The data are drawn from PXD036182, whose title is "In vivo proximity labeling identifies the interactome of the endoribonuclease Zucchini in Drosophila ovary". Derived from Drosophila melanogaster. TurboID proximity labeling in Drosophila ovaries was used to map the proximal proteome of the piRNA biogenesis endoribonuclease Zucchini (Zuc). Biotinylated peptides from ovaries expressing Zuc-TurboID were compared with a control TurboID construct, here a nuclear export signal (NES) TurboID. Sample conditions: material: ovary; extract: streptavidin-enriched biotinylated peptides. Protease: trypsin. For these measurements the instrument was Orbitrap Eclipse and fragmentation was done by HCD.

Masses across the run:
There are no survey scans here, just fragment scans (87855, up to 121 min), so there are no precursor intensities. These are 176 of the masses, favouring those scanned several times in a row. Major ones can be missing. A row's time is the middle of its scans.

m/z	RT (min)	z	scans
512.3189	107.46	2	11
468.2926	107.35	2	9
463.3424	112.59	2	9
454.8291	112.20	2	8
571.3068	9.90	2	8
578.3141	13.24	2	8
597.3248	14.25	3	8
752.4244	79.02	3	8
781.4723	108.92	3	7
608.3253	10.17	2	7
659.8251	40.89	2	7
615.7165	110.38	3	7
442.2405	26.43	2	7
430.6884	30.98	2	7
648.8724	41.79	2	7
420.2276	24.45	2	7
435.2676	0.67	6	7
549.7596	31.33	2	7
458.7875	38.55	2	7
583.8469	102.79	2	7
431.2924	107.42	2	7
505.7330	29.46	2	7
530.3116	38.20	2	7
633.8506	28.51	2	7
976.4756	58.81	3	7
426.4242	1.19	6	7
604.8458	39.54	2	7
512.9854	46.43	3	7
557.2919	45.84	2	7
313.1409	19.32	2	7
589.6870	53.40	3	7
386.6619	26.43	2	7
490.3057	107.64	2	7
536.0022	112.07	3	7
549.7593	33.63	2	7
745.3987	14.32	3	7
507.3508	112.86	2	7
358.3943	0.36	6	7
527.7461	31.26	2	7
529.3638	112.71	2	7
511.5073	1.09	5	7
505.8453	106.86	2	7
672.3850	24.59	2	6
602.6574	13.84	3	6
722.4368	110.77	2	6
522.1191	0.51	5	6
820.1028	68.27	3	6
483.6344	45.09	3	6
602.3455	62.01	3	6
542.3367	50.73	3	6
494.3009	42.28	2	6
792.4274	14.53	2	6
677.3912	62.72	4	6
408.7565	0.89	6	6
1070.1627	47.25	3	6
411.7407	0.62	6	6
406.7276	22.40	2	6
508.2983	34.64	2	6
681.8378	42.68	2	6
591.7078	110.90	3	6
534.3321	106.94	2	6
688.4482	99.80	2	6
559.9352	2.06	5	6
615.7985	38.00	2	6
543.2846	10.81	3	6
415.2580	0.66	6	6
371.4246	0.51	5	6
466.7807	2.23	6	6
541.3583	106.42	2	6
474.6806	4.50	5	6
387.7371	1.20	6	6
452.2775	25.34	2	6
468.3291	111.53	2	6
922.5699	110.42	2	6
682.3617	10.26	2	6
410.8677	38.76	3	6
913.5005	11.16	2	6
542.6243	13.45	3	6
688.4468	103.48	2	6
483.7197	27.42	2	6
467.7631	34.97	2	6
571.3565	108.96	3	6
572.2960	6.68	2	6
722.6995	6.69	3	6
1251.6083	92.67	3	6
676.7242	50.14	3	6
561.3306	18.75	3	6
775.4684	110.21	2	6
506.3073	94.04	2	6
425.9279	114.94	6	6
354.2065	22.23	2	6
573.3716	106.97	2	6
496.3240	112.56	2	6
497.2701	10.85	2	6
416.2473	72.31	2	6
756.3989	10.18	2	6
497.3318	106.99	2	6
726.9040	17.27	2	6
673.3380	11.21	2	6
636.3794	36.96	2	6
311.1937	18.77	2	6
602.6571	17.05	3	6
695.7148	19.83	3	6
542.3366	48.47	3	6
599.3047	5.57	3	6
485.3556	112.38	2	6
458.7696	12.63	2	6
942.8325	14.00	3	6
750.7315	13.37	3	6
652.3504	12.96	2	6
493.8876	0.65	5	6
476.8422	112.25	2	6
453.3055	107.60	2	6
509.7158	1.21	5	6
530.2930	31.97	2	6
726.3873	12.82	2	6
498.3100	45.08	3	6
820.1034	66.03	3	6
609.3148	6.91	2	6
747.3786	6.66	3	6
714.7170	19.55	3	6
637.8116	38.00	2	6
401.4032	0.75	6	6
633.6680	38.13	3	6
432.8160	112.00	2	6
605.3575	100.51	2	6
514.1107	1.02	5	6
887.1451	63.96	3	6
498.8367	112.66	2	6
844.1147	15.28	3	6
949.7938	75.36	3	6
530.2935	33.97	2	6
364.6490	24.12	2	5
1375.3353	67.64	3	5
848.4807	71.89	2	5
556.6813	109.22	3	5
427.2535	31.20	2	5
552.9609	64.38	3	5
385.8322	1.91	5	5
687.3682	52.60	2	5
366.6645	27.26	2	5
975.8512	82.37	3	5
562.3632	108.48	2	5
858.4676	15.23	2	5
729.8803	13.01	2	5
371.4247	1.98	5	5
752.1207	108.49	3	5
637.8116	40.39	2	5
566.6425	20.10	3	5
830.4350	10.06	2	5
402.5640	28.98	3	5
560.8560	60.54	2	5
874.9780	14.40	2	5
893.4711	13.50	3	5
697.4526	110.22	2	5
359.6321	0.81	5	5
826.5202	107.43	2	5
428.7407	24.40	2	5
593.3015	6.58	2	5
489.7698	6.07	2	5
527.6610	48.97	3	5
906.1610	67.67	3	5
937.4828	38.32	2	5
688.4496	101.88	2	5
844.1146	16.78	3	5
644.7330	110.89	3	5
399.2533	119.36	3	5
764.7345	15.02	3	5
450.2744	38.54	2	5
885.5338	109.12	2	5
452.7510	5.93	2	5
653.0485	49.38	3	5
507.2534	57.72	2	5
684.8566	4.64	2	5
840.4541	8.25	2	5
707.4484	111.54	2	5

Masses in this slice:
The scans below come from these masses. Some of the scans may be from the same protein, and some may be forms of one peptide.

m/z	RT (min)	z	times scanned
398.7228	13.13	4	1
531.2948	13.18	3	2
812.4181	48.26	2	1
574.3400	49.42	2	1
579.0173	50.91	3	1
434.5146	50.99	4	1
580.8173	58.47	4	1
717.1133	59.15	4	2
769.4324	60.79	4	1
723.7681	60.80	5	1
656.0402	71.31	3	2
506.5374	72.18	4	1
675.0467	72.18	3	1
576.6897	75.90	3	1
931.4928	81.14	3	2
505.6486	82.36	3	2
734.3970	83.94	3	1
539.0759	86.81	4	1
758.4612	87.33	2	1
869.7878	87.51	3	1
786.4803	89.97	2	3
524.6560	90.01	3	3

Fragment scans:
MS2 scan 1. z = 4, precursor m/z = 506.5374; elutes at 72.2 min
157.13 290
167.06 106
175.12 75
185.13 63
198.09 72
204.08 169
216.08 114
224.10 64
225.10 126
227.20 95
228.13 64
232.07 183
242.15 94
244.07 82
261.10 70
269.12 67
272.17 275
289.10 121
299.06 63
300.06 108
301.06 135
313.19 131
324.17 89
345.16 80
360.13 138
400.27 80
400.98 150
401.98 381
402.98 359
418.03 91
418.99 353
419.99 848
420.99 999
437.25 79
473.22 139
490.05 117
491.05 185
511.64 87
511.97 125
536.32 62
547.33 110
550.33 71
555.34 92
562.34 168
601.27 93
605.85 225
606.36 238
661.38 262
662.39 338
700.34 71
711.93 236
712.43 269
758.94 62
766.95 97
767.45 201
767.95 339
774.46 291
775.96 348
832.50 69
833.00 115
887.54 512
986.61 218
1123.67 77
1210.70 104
Peak identities: y1 = 175.12, a2 = 261.10, y2 = 272.17, b2 = 289.10, internal AIQ = 313.19, internal SHV = 324.17, internal C[Carbamidomethyl]AI = 345.16, b3 = 360.13, y3 = 400.27, internal VLSH = 437.25, b4 = 473.22, y4 = 547.33, y14^3 = 555.34, y9^2 = 562.34, b5 = 601.27, y10^2 = 605.85, y10^2 isotope = 606.36, y5 = 661.38, y11^2 = 662.39, b6 = 700.34, y12^2 = 711.93, y12^2 isotope = 712.43, y13-H2O^2 = 766.95, y13-NH3^2 = 767.45, y13-NH3^2 isotope = 767.95, y6 = 774.46, y13^2 = 775.96, y14^2 = 832.50, y14^2 isotope = 833.00, y7 = 887.54, y8 = 986.61, y9 = 1123.67, y10 = 1210.70
Potential peptides:
* [Carbamidomethyl]-AC[Carbamidomethyl]AIQVLSHVLLNFKPR [more likely than not, 65%]
From: Myb-binding protein 1A (Mybbp1A, Q9W5E4), if the peptide is right

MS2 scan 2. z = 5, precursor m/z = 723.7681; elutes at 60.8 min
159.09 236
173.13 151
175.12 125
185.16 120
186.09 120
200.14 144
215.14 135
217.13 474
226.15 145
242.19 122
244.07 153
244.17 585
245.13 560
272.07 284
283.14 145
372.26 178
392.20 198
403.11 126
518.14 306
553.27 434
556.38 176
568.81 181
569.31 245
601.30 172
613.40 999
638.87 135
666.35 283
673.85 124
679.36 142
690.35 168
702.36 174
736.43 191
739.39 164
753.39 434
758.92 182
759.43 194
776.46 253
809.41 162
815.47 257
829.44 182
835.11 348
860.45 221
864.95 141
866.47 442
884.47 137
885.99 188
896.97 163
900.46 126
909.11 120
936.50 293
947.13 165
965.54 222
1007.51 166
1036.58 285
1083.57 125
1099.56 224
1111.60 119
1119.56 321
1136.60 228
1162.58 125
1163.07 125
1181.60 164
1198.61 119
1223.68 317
Peak identities: y2-H2O = 226.15, a2 = 244.07, y2 = 244.17, b2 = 272.07, y3 = 372.26, b3 = 403.11, b4 = 518.14, y5 = 556.38, y6 = 613.40, y14^2 = 739.39, y7-NH3 = 759.43, y7 = 776.46, b24^3 = 909.11, b25^3 = 947.13, y10 = 1119.56, b20^2 = 1162.58
Potential peptides:
* [Gln->pyro-Glu]-QC[Carbamidomethyl]MDVFSKNMNAKFLKLVVSATNDNYGALKPK [highly likely, 90%]
From: Serine protease K12H4.7 (Dmel\CG9953, Q9VS02)

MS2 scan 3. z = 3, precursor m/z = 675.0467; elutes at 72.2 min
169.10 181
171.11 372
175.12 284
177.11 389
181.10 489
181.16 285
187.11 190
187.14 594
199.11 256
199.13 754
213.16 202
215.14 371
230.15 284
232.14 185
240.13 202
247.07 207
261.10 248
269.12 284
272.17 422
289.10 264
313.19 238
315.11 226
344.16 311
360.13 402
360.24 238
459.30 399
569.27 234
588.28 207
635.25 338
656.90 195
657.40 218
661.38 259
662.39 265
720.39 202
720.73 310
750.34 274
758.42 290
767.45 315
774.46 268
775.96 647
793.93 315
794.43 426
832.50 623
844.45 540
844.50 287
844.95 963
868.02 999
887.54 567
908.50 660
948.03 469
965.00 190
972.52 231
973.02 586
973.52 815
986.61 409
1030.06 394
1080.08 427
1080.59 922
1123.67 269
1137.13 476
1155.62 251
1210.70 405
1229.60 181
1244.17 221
Peak identities: y1 = 175.12, a2 = 261.10, y2 = 272.17, b2 = 289.10, internal AIQ = 313.19, b3 = 360.13, y5 = 661.38, y11^2 = 662.39, y13-NH3^2 = 767.45, y6 = 774.46, y13^2 = 775.96, y14^2 = 832.50, y15^2 = 868.02, y7 = 887.54, y16^2 = 948.03, y8 = 986.61, y9 = 1123.67, y10 = 1210.70
Potential peptides:
* [Carbamidomethyl]-AC[Carbamidomethyl]AIQVLSHVLLNFKPR [highly likely, 85%]
From: Myb-binding protein 1A (Mybbp1A, Q9W5E4)

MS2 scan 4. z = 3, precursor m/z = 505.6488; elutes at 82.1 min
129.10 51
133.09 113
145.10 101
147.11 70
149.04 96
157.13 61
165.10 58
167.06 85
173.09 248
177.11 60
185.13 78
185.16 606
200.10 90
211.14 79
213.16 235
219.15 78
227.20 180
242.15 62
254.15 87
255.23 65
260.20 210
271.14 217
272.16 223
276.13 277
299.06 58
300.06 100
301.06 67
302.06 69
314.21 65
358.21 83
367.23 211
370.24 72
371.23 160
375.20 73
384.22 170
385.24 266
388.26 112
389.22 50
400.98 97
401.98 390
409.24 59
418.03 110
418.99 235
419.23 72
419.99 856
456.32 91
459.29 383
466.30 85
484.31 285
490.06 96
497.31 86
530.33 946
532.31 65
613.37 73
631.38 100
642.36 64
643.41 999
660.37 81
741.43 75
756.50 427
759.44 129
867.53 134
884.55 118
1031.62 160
Peak identities: y1-H2O = 129.10, internal TA-CO = 145.10, y1 = 147.11, internal LA-CO = 157.13, internal TA = 173.09, internal LA = 185.13, a2 = 185.16, internal AQ = 200.10, b2 = 213.16, internal QI = 242.15, internal VTA-H2O = 254.15, y2 = 260.20, internal AAQ = 271.14, internal VTA = 272.16, internal FQ = 276.13, b3 = 314.21, b4-H2O = 367.23, y3-H2O = 370.24, y3-NH3 = 371.23, internal VFQ = 375.20, internal LAAQ = 384.22, b4 = 385.24, y3 = 388.26, internal FQI = 389.22, internal TAVF = 419.23, a5 = 456.32, y4 = 459.29, b5-H2O = 466.30, b5 = 484.31, y5 = 530.33, b6-H2O = 613.37, b6 = 631.38, y6 = 643.41, b7-H2O = 741.43, y7 = 756.50, b7 = 759.44, y8-NH3 = 867.53, y8 = 884.55, y9 = 1031.62
Potential peptides:
* LVTAVFQILAAQLK [almost certain, 99%]
From: Myb-binding protein 1A (Mybbp1A, Q9W5E4)

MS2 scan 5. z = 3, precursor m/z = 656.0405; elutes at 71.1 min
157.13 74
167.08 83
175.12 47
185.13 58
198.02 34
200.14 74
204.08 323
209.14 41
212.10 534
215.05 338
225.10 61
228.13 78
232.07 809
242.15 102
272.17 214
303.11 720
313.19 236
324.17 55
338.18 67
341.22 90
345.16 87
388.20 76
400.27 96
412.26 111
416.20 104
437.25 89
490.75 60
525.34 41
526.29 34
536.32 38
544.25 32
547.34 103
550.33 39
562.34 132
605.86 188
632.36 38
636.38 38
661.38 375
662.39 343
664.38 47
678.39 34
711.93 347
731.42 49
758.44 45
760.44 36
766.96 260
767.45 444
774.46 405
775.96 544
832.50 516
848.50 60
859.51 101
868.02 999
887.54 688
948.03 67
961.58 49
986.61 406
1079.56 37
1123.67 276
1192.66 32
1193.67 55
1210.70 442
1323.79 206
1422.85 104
Against scan 3, this peptide measures about 57.02 Da lighter. Shared peaks include that scan's y8, y9, y10, y11^2, y13^2, y14^2, y15^2 and y16^2. Shifted by that mass: that scan's b2 to 232.07, b3 to 303.11.
Peak identities: internal AI-CO = 157.13, y1 = 175.12, internal AI = 185.13, internal QV-CO = 200.14, a2 = 204.08, internal SH = 225.10, internal QV = 228.13, b2 = 232.07, internal IQ = 242.15, y2 = 272.17, b3 = 303.11, internal AIQ = 313.19, internal SHV = 324.17, internal LSH = 338.18, internal IQV = 341.22, internal C[Carbamidomethyl]AI = 345.16, a4 = 388.20, y3 = 400.27, internal AIQV = 412.26, b4 = 416.20, internal VLSH = 437.25, b9^2 = 490.75, b5 = 544.25, y4 = 547.34, y9^2 = 562.34, y10^2 = 605.86, y16^3 = 632.36, y5 = 661.38, y11^2 = 662.39, y12^2 = 711.93, y13-H2O^2 = 766.96, y13-NH3^2 = 767.45, y6 = 774.46, y13^2 = 775.96, y14^2 = 832.50, y15-NH3^2 = 859.51, y15^2 = 868.02, y7 = 887.54, y16^2 = 948.03, y8 = 986.61, b10 = 1079.56, y9 = 1123.67, y10-NH3 = 1193.67, y10 = 1210.70, y11 = 1323.79, y12 = 1422.85
Potential peptides:
* AC[Carbamidomethyl]AIQVLSHVLLNFKPR [almost certain, 99%]
From: Myb-binding protein 1A (Mybbp1A, Q9W5E4)

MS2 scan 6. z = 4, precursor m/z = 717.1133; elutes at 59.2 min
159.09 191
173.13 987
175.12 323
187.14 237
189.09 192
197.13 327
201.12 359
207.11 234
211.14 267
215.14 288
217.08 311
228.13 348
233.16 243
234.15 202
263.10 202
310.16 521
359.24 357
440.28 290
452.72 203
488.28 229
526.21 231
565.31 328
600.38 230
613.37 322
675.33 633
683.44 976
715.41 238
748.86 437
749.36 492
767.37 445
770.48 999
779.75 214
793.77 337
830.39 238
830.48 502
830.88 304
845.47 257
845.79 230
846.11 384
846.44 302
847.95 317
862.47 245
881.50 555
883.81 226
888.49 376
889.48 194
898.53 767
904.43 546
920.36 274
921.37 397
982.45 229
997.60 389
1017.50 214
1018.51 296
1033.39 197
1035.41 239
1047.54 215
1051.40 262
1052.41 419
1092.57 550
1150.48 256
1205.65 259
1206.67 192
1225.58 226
Peak identities: y1 = 175.12, y8^2 = 452.72, b4 = 488.28, y5 = 565.31, y13^2 = 675.33, y14^2 = 748.86, y7-H2O = 749.36, y7 = 767.37, y15^2 = 830.39, b7 = 830.48, y8 = 904.43, y9 = 1017.50, y9 isotope = 1018.51, b9 = 1092.57, b10 = 1205.65
Potential peptides:
* KPVYTQLFDLYFSGSTIHSDGVYAR picked at isotope +1 [highly likely, 90%]
From: Myb-binding protein 1A (Mybbp1A, Q9W5E4)

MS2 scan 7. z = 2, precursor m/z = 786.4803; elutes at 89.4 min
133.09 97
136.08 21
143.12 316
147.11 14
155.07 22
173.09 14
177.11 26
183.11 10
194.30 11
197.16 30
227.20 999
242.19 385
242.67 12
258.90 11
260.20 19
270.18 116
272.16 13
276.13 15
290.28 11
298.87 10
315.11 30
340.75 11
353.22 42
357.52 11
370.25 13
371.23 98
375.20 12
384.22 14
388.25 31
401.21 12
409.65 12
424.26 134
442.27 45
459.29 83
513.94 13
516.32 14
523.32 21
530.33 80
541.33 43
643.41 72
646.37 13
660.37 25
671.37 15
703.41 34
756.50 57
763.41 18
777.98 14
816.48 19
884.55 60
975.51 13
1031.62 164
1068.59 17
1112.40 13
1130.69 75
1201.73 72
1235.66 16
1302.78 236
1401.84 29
Against scan 4, the neutral mass is about 57.02 Da heavier. Shared peaks include scan 4's y2, y3, y4, y5, y6, y7, y8 and y9. Shifted by that mass: scan 4's b2 to 270.18, b3 to 371.23, b4 to 442.27, b5 to 541.33.
Peak identities: a1 = 143.12, y1 = 147.11, internal TA = 173.09, a2 = 242.19, y2 = 260.20, b2 = 270.18, internal VTA = 272.16, internal FQ = 276.13, b3-H2O = 353.22, y3-H2O = 370.25, b3 = 371.23, internal VFQ = 375.20, internal LAAQ = 384.22, y3 = 388.25, b4-H2O = 424.26, b4 = 442.27, y4 = 459.29, y9^2 = 516.32, b5-H2O = 523.32, y5 = 530.33, b5 = 541.33, y6 = 643.41, y7 = 756.50, y8 = 884.55, y9 = 1031.62, y10 = 1130.69, y11 = 1201.73, y12 = 1302.78, y13 = 1401.84
Potential peptides:
* [Carbamidomethyl]-LVTAVFQILAAQLK [highly likely, 85%]
From: Myb-binding protein 1A (Mybbp1A, Q9W5E4)

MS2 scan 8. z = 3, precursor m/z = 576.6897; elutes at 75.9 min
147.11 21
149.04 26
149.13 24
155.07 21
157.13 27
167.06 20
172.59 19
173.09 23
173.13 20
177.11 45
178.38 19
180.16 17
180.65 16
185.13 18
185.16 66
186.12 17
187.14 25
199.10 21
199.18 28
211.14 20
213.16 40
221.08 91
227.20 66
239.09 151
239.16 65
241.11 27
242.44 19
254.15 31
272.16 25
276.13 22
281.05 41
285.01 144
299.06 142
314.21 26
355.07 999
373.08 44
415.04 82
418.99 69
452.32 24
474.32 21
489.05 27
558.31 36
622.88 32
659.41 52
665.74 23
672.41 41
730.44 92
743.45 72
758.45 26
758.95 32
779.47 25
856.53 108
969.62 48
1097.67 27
Relative to scan 4, this peptide measures about 213.12 Da heavier. Recurring here: that scan's b2 and b3. Shifted by that mass: that scan's y4 to 672.41 (y6 here), y5 to 743.45 (y7 here), y6 to 856.53 (y8 here), y7 to 969.62 (y9 here), y8 to 1097.67 (y10 here).
Peak identities: a2 = 185.16, b2 = 213.16, b3 = 314.21, y11^2 = 622.88, y6 = 672.41, y7 = 743.45, y14^2 = 758.45, y14^2 isotope = 758.95, y8 = 856.53, y9 = 969.62, y10 = 1097.67
Potential peptides:
* LVTAVFQILAAQLKGR [highly likely, 90%]
From: Myb-binding protein 1A (Mybbp1A, Q9W5E4)

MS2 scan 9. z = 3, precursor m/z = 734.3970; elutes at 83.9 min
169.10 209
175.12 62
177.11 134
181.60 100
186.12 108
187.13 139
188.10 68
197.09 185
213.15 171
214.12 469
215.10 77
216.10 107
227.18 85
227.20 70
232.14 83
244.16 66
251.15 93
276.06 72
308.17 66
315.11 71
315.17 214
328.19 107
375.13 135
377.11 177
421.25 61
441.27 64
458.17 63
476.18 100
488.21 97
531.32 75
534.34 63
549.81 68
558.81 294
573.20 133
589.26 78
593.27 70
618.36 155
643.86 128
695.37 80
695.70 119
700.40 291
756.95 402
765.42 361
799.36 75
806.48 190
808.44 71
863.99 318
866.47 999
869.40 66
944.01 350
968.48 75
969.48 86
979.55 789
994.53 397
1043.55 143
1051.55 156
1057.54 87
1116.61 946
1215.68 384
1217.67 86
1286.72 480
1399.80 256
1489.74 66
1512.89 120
Peak identities: y1 = 175.12, a2 = 186.12, internal NT-CO = 188.10, b2-NH3 = 197.09, b2 = 214.12, internal DV = 215.10, internal NT = 216.10, internal LL = 227.18, y2 = 232.14, internal HL = 251.15, internal C[Carbamidomethyl]D = 276.06, internal AVH = 308.17, b3 = 315.17, internal DVL = 328.19, internal C[Carbamidomethyl]DV = 375.13, internal TC[Carbamidomethyl]D = 377.11, internal LAVH = 421.25, internal DVLL = 441.27, b4-NH3 = 458.17, internal TC[Carbamidomethyl]DV = 476.18, internal C[Carbamidomethyl]DVL = 488.21, y5 = 531.32, y10-H2O^2 = 549.81, y10^2 = 558.81, b5-NH3 = 573.20, y6 = 618.36, y12^2 = 643.86, y13^2 = 700.40, y14^2 = 756.95, y7 = 765.42, y15^2 = 806.48, y16^2 = 863.99, y8 = 866.47, y17^2 = 944.01, b9-H2O = 968.48, b9-H2O isotope = 969.48, y9 = 979.55, y18^2 = 994.53, y19^2 = 1051.55, y10 = 1116.61, y11 = 1215.68, y12 = 1286.72, y13 = 1399.80, y14 = 1512.89
Potential peptides:
* VNTC[Carbamidomethyl]DVLLAVHLTFSSVLGR [almost certain, 99%]
From: Myb-binding protein 1A (Mybbp1A, Q9W5E4)

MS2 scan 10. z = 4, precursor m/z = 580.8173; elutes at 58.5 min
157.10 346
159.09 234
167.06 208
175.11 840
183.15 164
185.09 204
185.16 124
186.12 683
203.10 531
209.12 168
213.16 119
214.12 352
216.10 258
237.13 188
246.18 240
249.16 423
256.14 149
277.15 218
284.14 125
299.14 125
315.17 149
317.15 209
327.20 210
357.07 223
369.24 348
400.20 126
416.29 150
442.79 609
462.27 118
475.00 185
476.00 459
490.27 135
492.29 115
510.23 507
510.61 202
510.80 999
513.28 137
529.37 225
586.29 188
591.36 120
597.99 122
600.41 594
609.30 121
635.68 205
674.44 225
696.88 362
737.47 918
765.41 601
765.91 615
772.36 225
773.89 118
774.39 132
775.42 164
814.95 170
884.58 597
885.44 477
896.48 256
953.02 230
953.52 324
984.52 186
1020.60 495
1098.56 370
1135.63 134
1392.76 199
Peak identities: W immonium = 159.09, a2 = 175.11, b2-H2O = 185.09, internal VL-CO = 185.16, internal NV-CO = 186.12, b2 = 203.10, internal VL = 213.16, internal NV = 214.12, internal TN = 216.10, internal VH = 237.13, y2 = 246.18, internal LY-CO = 249.16, internal PW-CO = 256.14, internal LY = 277.15, internal PW = 284.14, b3-H2O = 299.14, internal TNV = 315.17, b3 = 317.15, internal NVL = 327.20, y7^2 = 369.24, internal YVH = 400.20, y4 = 416.29, y8^2 = 462.27, internal NVLY = 490.27, y14^3 = 510.61, y9^2 = 510.80, internal LYVH = 513.28, y5 = 529.37, y16^3 = 597.99, y6 = 600.41, y17^3 = 635.68, y13^2 = 696.88, y7 = 737.47, y14^2 = 765.41, y14^2 isotope = 765.91, y15^2 = 814.95, y16^2 = 896.48, y17^2 = 953.02, y17^2 isotope = 953.52, y9 = 1020.60, y10 = 1135.63, y13 = 1392.76
Potential peptides:
* TTNVLYVHGSIDPWHALGLVK [almost certain, 99%]
From: Serine protease K12H4.7 (Dmel\CG9953, Q9VS02)

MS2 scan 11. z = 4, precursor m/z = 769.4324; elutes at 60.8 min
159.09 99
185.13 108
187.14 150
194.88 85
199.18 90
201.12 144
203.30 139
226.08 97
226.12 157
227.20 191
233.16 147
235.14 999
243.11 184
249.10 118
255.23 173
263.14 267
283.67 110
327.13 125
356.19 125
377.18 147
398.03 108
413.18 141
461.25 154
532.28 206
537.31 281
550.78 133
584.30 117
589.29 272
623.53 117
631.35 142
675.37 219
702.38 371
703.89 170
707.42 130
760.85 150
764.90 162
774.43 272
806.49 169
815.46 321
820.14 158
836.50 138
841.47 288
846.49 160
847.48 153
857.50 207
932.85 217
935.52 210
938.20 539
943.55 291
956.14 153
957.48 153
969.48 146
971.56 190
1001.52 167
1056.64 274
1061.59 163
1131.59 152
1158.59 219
Peak identities: a2 = 235.14, internal QGG = 243.11, b2 = 263.14, internal NQL = 356.19, b3 = 377.18, y6 = 589.29, y7 = 702.38, y26^4 = 703.89, y8 = 815.46, y24^3 = 857.50, y26^3 = 938.20, y9 = 943.55, b18-NH3^2 = 1001.52, y10 = 1056.64
Potential peptides:
* YVNQLETKASSSKELNLLLKILAQGGEK [highly likely, 90%]
From: Myb-binding protein 1A (Mybbp1A, Q9W5E4)

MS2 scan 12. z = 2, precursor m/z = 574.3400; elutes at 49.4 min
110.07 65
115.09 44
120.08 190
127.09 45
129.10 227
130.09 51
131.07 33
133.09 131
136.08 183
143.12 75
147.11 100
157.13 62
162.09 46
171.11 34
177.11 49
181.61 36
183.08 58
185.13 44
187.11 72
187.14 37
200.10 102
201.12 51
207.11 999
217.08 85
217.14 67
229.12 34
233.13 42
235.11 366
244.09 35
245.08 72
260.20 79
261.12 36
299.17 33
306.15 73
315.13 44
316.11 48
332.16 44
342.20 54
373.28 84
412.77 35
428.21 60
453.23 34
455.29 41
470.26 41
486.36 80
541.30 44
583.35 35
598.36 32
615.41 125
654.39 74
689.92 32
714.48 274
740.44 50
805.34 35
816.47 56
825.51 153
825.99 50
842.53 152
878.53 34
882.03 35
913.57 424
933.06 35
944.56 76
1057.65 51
Peak identities: F immonium = 120.08, y1-H2O = 129.10, y1-NH3 = 130.09, y1 = 147.11, internal AQ = 200.10, internal VE-CO = 201.12, a2 = 207.11, internal VE = 229.12, b2 = 235.11, y2 = 260.20, internal AQV = 299.17, b3 = 306.15, internal VEI = 342.20, y3 = 373.28, y7-H2O^2 = 412.77, internal AQVE = 428.21, internal VEIL = 455.29, internal QVEI = 470.26, y4 = 486.36, y5 = 615.41, y6 = 714.48, y7-NH3 = 825.51, y7 = 842.53, y8 = 913.57
Potential peptides:
* SFAQVEILLK [almost certain, 99%]
From: Serine protease K12H4.7 (Dmel\CG9953, Q9VS02)

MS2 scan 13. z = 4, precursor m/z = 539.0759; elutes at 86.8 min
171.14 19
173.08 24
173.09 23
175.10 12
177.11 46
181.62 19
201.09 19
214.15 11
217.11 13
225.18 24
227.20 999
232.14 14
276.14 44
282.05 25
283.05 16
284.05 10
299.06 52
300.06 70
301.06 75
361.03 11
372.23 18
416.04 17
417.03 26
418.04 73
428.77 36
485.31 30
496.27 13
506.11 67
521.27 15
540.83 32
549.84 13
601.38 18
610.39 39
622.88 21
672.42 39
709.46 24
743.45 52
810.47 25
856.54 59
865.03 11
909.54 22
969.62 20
Compared with scan 8, this peptide measures about 425.23 Da heavier. Shared peaks include that scan's y6, y7, y8, y9 and y11^2.
Peak identities: a2 = 173.09, b2 = 201.09, y2 = 232.14, y7^2 = 372.23, y8^2 = 428.77, y9^2 = 485.31, y10-NH3^2 = 540.83, y5 = 601.38, y11^2 = 622.88, y6 = 672.42, y7 = 743.45, b8 = 810.47, y8 = 856.54, b9 = 909.54, y9 = 969.62
Potential peptides:
* AEPKLVTAVFQILAAQLKGR [highly likely, 90%]
From: Myb-binding protein 1A (Mybbp1A, Q9W5E4)

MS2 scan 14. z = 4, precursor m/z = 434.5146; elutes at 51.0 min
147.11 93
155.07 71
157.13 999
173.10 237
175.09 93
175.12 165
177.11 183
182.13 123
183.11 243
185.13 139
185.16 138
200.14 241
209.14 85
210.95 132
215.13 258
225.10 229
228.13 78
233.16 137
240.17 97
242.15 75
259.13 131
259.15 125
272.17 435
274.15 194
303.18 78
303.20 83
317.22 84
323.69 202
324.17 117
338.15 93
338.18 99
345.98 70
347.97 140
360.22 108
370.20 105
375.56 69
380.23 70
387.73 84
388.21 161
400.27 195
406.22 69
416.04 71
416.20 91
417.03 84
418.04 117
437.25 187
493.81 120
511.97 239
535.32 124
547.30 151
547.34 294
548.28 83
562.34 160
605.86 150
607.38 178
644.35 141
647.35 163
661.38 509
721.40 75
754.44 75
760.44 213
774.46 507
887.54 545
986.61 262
Compared with scan 5, the neutral mass is about 231.07 Da lighter. Shared peaks include scan 5's y3, y4, y5, y6, y7, y8, y9^2 and y10^2. Moved by the same mass: that scan's b4 to 185.13 (b2 here).
Peak identities: a2 = 157.13, y1 = 175.12, b2 = 185.13, internal QV-CO = 200.14, internal SH = 225.10, internal QV = 228.13, internal IQ = 242.15, y2 = 272.17, internal SHV = 324.17, internal LSH = 338.18, y6^2 = 387.73, y3 = 400.27, internal VLSH = 437.25, y8^2 = 493.81, y4 = 547.34, y9^2 = 562.34, y10^2 = 605.86, y5-NH3 = 644.35, y5 = 661.38, y6 = 774.46, y7 = 887.54, y8 = 986.61
Potential peptides:
* AIQVLSHVLLNFKPR [almost certain, 99%]
From: Myb-binding protein 1A (Mybbp1A, Q9W5E4)

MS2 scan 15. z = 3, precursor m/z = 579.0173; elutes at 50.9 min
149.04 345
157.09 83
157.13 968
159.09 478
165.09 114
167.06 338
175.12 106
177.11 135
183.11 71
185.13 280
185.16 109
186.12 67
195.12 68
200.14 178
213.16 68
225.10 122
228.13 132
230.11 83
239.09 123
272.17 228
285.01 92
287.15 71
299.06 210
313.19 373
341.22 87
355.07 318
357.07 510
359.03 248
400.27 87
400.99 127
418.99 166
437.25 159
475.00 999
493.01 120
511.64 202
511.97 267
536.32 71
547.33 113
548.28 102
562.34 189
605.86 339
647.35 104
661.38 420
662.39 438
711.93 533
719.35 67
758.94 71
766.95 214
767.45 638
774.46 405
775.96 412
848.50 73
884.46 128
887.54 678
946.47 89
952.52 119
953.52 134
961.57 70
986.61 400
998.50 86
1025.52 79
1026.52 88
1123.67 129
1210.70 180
The same neutral mass as scan 14, in a different charge state and at about the same time. The peaks in common include scan 14's y3, y4, y5, y6, y7, y8, y9^2 and y10^2.
Peak identities: a2 = 157.13, y1 = 175.12, b2 = 185.13, internal VL-CO = 185.16, internal QV-CO = 200.14, internal VL = 213.16, internal SH = 225.10, internal QV = 228.13, y2 = 272.17, b3 = 313.19, internal IQV = 341.22, y3 = 400.27, internal VLSH = 437.25, y4 = 547.33, y9^2 = 562.34, y10^2 = 605.86, y5 = 661.38, y11^2 = 662.39, y12^2 = 711.93, y13-H2O^2 = 766.95, y13-NH3^2 = 767.45, y6 = 774.46, y13^2 = 775.96, b8 = 848.50, y7 = 887.54, b9 = 961.57, y8 = 986.61, y9 = 1123.67, y10 = 1210.70
Potential peptides:
* AIQVLSHVLLNFKPR [almost certain, 99%]
From: Myb-binding protein 1A (Mybbp1A, Q9W5E4)

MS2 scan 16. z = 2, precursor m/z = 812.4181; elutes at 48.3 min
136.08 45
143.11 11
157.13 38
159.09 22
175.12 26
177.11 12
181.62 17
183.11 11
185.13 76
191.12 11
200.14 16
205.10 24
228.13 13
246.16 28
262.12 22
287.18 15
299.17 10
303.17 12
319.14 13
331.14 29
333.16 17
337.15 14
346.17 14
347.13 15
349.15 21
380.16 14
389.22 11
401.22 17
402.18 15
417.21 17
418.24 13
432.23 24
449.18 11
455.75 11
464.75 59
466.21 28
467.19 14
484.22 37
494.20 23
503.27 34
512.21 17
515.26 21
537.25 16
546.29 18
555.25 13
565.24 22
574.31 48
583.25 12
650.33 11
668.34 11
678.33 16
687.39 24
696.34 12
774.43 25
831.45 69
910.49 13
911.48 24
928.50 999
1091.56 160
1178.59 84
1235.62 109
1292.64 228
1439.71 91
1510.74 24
Peak identities: Y immonium = 136.08, a2 = 157.13, W immonium = 159.09, y1 = 175.12, b2 = 185.13, internal FG = 205.10, y2 = 246.16, internal FGG = 262.12, internal AFGG = 333.16, internal FGGS = 349.15, b4 = 389.22, y3 = 432.23, y9-H2O^2 = 455.75, y9^2 = 464.75, y4 = 503.27, b6-H2O = 515.26, y10^2 = 546.29, y5 = 574.31, a7 = 668.34, b7-H2O = 678.33, y6 = 687.39, b7 = 696.34, y7 = 774.43, y8 = 831.45, y9-H2O = 910.49, y9-NH3 = 911.48, y9 = 928.50, y10 = 1091.56, y11 = 1178.59, y12 = 1235.62, y13 = 1292.64, y14 = 1439.71, y15 = 1510.74
Potential peptides:
* IAFGGSYPGSLAAWAR [almost certain, 99%]
From: Serine protease K12H4.7 (Dmel\CG9953, Q9VS02)

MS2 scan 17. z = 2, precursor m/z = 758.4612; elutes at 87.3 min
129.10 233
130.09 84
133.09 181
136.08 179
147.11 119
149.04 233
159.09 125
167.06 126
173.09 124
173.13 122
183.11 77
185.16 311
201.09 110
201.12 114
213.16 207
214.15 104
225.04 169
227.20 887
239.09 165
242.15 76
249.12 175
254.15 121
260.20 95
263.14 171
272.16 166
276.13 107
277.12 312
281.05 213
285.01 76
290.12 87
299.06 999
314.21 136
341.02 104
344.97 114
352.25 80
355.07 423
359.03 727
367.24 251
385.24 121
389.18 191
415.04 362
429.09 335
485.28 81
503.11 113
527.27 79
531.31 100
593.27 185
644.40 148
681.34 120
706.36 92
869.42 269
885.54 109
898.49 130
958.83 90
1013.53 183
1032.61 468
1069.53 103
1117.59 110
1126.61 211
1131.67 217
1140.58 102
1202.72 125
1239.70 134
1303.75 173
Compared with scan 4, this peptide measures about 0.98 Da heavier. The peaks in common include that scan's b2, b3, b4, y1 and y2. Moved by the same mass: scan 4's y5 to 531.31, y6 to 644.40, y8 to 885.54, y9 to 1032.61.
Peak identities: y1-H2O = 129.10, y1-NH3 = 130.09, y1 = 147.11, a2 = 185.16, b2 = 213.16, internal VTA-H2O = 254.15, y2 = 260.20, internal VTA = 272.16, b3 = 314.21, b4-H2O = 367.24, b4 = 385.24, y5 = 531.31, y6 = 644.40, y8 = 885.54, y9 = 1032.61, y10 = 1131.67, y11 = 1202.72, b12-NH3 = 1239.70, y12 = 1303.75
Potential peptides:
* LVTAVFQILAAQ[Deamidated]LK [highly likely, 95%]
From: Myb-binding protein 1A (Mybbp1A, Q9W5E4)

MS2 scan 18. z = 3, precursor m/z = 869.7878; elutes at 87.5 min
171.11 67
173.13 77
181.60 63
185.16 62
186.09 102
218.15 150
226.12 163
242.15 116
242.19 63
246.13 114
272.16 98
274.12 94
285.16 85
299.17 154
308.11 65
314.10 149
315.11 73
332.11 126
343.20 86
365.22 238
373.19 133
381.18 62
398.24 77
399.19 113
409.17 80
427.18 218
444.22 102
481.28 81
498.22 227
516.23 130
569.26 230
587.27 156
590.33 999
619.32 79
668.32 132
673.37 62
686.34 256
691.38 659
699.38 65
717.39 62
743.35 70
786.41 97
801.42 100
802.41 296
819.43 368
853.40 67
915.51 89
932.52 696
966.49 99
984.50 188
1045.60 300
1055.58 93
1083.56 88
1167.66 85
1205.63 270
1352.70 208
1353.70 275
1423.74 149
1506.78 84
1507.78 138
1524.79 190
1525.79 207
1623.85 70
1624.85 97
Peak identities: internal AV = 171.11, internal GQ = 186.09, y2 = 218.15, internal PQ = 226.12, internal QL = 242.15, internal C[Carbamidomethyl]I-CO = 246.13, internal SLA = 272.16, internal C[Carbamidomethyl]I = 274.12, internal VGQ = 285.16, internal GQL = 299.17, internal FC[Carbamidomethyl] = 308.11, b3-H2O = 314.10, b3 = 332.11, internal LQT = 343.20, y3 = 365.22, internal PQF = 373.19, internal VGQL = 398.24, b4-H2O = 427.18, internal PQFA = 444.22, b5-H2O = 498.22, b5 = 516.23, b6-H2O = 569.26, b6 = 587.27, y5 = 590.33, b7-H2O = 668.32, y6-H2O = 673.37, b7 = 686.34, y6 = 691.38, b8 = 743.35, y7-H2O = 801.42, y7-NH3 = 802.41, y7 = 819.43, b9-H2O = 853.40, y8 = 932.52, b10-H2O = 966.49, b10 = 984.50, y9 = 1045.60, b11 = 1083.56, y10 = 1205.63, y11 = 1352.70, y11 isotope = 1353.70, y12 = 1423.74, y13-H2O = 1506.78, y13-H2O isotope = 1507.78, y13 = 1524.79, y13 isotope = 1525.79, y14 = 1623.85, y14 isotope = 1624.85
Potential peptides:
* EDSLAAVGQLVTAFC[Carbamidomethyl]ILQTPQFAK [almost certain, 99%]
From: Myb-binding protein 1A (Mybbp1A, Q9W5E4)

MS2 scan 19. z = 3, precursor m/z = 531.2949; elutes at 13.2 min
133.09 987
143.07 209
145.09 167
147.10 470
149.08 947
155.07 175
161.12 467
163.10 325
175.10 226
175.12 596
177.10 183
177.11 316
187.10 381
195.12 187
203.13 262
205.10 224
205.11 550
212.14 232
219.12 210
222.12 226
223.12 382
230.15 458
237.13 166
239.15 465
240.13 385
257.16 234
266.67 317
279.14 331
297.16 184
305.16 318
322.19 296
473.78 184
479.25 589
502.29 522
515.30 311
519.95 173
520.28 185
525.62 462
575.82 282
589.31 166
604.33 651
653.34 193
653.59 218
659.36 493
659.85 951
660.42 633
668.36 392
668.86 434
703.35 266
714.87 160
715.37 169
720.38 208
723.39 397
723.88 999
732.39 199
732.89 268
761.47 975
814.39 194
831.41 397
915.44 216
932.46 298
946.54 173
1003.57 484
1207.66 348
Peak identities: y1 = 175.12, internal GF-CO = 177.10, internal GF = 205.10, internal TK-H2O = 212.14, internal TK = 230.15, b2-H2O = 239.15, b2-NH3 = 240.13, b2 = 257.16, y4^2 = 266.67, y2-NH3 = 305.16, y2 = 322.19, y8^2 = 473.78, y9^2 = 502.29, y4-NH3 = 515.30, precursor-NH3^3 = 525.62, y10^2 = 575.82, b5 = 589.31, y11^2 = 604.33, y12-H2O^2 = 659.36, y12-NH3^2 = 659.85, y5 = 660.42, y12^2 = 668.36, y12^2 isotope = 668.86, b7 = 703.35, y13-H2O^2 = 723.39, y13-NH3^2 = 723.88, y13^2 = 732.39, y13^2 isotope = 732.89, y6 = 761.47, b8-NH3 = 814.39, b8 = 831.41, b9-NH3 = 915.44, b9 = 932.46, y8 = 946.54, y9 = 1003.57, y11 = 1207.66
Potential peptides:
* KQQGFGGQTKPIFR [almost certain, 99%]
From: IP15820p (Q29QX9)

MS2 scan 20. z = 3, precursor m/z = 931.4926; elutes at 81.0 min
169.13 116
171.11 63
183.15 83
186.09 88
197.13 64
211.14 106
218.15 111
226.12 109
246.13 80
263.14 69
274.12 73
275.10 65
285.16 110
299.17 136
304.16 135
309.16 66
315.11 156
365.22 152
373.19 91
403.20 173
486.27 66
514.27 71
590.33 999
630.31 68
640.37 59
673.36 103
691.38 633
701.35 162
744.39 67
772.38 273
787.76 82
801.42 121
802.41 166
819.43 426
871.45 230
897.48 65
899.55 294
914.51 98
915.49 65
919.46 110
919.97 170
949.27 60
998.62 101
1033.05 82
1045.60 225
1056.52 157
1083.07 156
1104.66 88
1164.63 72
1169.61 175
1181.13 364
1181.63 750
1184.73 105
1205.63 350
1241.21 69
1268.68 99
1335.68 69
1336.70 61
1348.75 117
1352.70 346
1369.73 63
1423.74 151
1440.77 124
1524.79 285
Relative to scan 18, this peptide measures about 185.11 Da heavier. Shared peaks include scan 18's y5, y6, y7, y9, y10, y11, y12 and y13. Shifted by that mass: that scan's b5 to 701.35 (b7 here), b6 to 772.38 (b8 here), b7 to 871.45 (b9 here), b10 to 1169.61 (b12 here), b11 to 1268.68 (b13 here).
Peak identities: internal AV = 171.11, internal GQ = 186.09, y2 = 218.15, internal PQ = 226.12, internal C[Carbamidomethyl]I-CO = 246.13, internal C[Carbamidomethyl]I = 274.12, internal VGQ = 285.16, internal GQL = 299.17, y3 = 365.22, internal PQF = 373.19, y5 = 590.33, b6 = 630.31, y6-H2O = 673.36, y6 = 691.38, b7 = 701.35, a8 = 744.39, b8 = 772.38, y7-H2O = 801.42, y7-NH3 = 802.41, y7 = 819.43, b9 = 871.45, y8-H2O = 914.51, y8-NH3 = 915.49, y9 = 1045.60, b11 = 1056.52, b12 = 1169.61, y10 = 1205.63, b13 = 1268.68, y11-NH3 = 1335.68, y11 = 1352.70, b14 = 1369.73, y12 = 1423.74, b15 = 1440.77, y13 = 1524.79
Potential peptides:
* GKEDSLAAVGQLVTAFC[Carbamidomethyl]ILQTPQFAK [almost certain, 99%]
From: Myb-binding protein 1A (Mybbp1A, Q9W5E4)

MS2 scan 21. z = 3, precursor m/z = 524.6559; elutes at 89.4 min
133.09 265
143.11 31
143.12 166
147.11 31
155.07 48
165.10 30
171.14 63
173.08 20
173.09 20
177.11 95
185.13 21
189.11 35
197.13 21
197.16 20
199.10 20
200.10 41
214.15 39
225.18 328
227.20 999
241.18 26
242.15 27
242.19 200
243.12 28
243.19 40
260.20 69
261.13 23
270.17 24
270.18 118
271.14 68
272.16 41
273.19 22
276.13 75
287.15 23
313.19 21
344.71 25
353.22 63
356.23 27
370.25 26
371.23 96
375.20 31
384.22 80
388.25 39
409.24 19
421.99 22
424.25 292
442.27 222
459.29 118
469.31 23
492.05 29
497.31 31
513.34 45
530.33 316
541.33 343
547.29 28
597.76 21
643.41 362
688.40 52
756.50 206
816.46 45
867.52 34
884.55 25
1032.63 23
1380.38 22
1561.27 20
Same neutral mass as scan 7, in a different charge state and at about the same time. Shared peaks include scan 7's y1, y2, y3, y4, y5, y6, y7 and y8.
Peak identities: a1 = 143.12, y1 = 147.11, internal TA = 173.09, internal LA = 185.13, internal AQ = 200.10, internal QI-CO = 214.15, internal QI = 242.15, a2 = 242.19, y2 = 260.20, b2 = 270.18, internal AAQ = 271.14, internal VTA = 272.16, internal FQ = 276.13, internal AQL = 313.19, b3-H2O = 353.22, b3 = 371.23, internal VFQ = 375.20, internal LAAQ = 384.22, y3 = 388.25, b4-H2O = 424.25, b4 = 442.27, y4 = 459.29, a5 = 513.34, y5 = 530.33, b5 = 541.33, y6 = 643.41, b6 = 688.40, y7 = 756.50, b7 = 816.46, y8-NH3 = 867.52, y8 = 884.55
Potential peptides:
* [Carbamidomethyl]-LVTAVFQILAAQLK [more likely than not, 75%]
From: Myb-binding protein 1A (Mybbp1A, Q9W5E4), if the peptide is right

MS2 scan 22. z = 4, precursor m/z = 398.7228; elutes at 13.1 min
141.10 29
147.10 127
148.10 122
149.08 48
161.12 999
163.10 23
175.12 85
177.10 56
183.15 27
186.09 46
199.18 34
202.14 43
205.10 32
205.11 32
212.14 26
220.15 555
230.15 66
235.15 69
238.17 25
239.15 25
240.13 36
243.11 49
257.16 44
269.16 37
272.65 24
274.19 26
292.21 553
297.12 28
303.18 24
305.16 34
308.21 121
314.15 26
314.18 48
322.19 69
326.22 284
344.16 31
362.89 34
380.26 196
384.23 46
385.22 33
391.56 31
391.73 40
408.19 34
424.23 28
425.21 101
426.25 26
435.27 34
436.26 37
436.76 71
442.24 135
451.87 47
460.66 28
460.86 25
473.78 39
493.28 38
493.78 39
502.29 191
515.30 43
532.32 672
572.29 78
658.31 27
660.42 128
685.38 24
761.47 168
The same neutral mass as scan 19, in a different charge state and at about the same time. Recurring here: that scan's b2, y1, y2, y5, y6, y8^2 and y9^2.
Peak identities: y1 = 175.12, b2-H2O = 239.15, b2-NH3 = 240.13, internal GGQ = 243.11, b2 = 257.16, y2-NH3 = 305.16, internal QQG = 314.15, y2 = 322.19, internal GGQT = 344.16, b3 = 385.22, b4-NH3 = 425.21, y3 = 435.27, y7-H2O^2 = 436.26, y7-NH3^2 = 436.76, b4 = 442.24, y8^2 = 473.78, y9-H2O^2 = 493.28, y9-NH3^2 = 493.78, y9^2 = 502.29, y4-NH3 = 515.30, y4 = 532.32, y5 = 660.42, y6 = 761.47
Potential peptides:
* KQQGFGGQTKPIFR [almost certain, 99%]
From: IP15820p (Q29QX9)

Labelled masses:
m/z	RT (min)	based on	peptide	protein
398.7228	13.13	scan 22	KQQGFGGQTKPIFR	IP15820p (Q29QX9)
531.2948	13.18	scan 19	KQQGFGGQTKPIFR	IP15820p (Q29QX9)
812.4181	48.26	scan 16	IAFGGSYPGSLAAWAR	Serine protease K12H4.7 (Q9VS02)
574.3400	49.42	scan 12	SFAQVEILLK	Serine protease K12H4.7 (Q9VS02)
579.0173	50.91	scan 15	AIQVLSHVLLNFKPR	Mybbp1A
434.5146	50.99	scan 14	AIQVLSHVLLNFKPR	Mybbp1A
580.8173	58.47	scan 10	TTNVLYVHGSIDPWHALGLVK	Serine protease K12H4.7 (Q9VS02)
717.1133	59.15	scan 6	KPVYTQLFDLYFSGSTIHSDGVYAR picked at isotope +1	Mybbp1A
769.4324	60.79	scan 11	YVNQLETKASSSKELNLLLKILAQGGEK	Mybbp1A
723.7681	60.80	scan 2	[Gln->pyro-Glu]-QC[Carbamidomethyl]MDVFSKNMNAKFLKLVVSATNDNYGALKPK	Serine protease K12H4.7 (Q9VS02)
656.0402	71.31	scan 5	AC[Carbamidomethyl]AIQVLSHVLLNFKPR	Mybbp1A
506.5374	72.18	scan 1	[Carbamidomethyl]-AC[Carbamidomethyl]AIQVLSHVLLNFKPR (uncertain)	Mybbp1A, if the peptide is right
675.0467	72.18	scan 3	[Carbamidomethyl]-AC[Carbamidomethyl]AIQVLSHVLLNFKPR	Mybbp1A
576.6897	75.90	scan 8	LVTAVFQILAAQLKGR	Mybbp1A
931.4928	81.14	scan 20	GKEDSLAAVGQLVTAFC[Carbamidomethyl]ILQTPQFAK	Mybbp1A
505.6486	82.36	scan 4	LVTAVFQILAAQLK	Mybbp1A
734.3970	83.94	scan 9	VNTC[Carbamidomethyl]DVLLAVHLTFSSVLGR	Mybbp1A
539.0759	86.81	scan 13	AEPKLVTAVFQILAAQLKGR	Mybbp1A
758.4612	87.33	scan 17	LVTAVFQILAAQ[Deamidated]LK	Mybbp1A
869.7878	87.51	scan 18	EDSLAAVGQLVTAFC[Carbamidomethyl]ILQTPQFAK	Mybbp1A
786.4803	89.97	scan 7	[Carbamidomethyl]-LVTAVFQILAAQLK	Mybbp1A
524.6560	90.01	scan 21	[Carbamidomethyl]-LVTAVFQILAAQLK (uncertain)	Mybbp1A, if the peptide is right

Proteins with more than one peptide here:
- Scans 2, 10, 12 and 16: 4 peptides of Serine protease K12H4.7 (Dmel\CG9953, Q9VS02). These scans cover residues 178-193, 241-250 and 402-454 of its 508 residues.
- Scans 3, 4, 5, 6, 7, 8, 9, 11, 13, 14, 15, 17, 18 and 20: 10 peptides of Myb-binding protein 1A (Mybbp1A, Q9W5E4). These scans cover residues 170-215, 259-278, 289-313, 346-362 and 1065-1092 of its 1133 residues. Scans 1 and 21 may belong here too.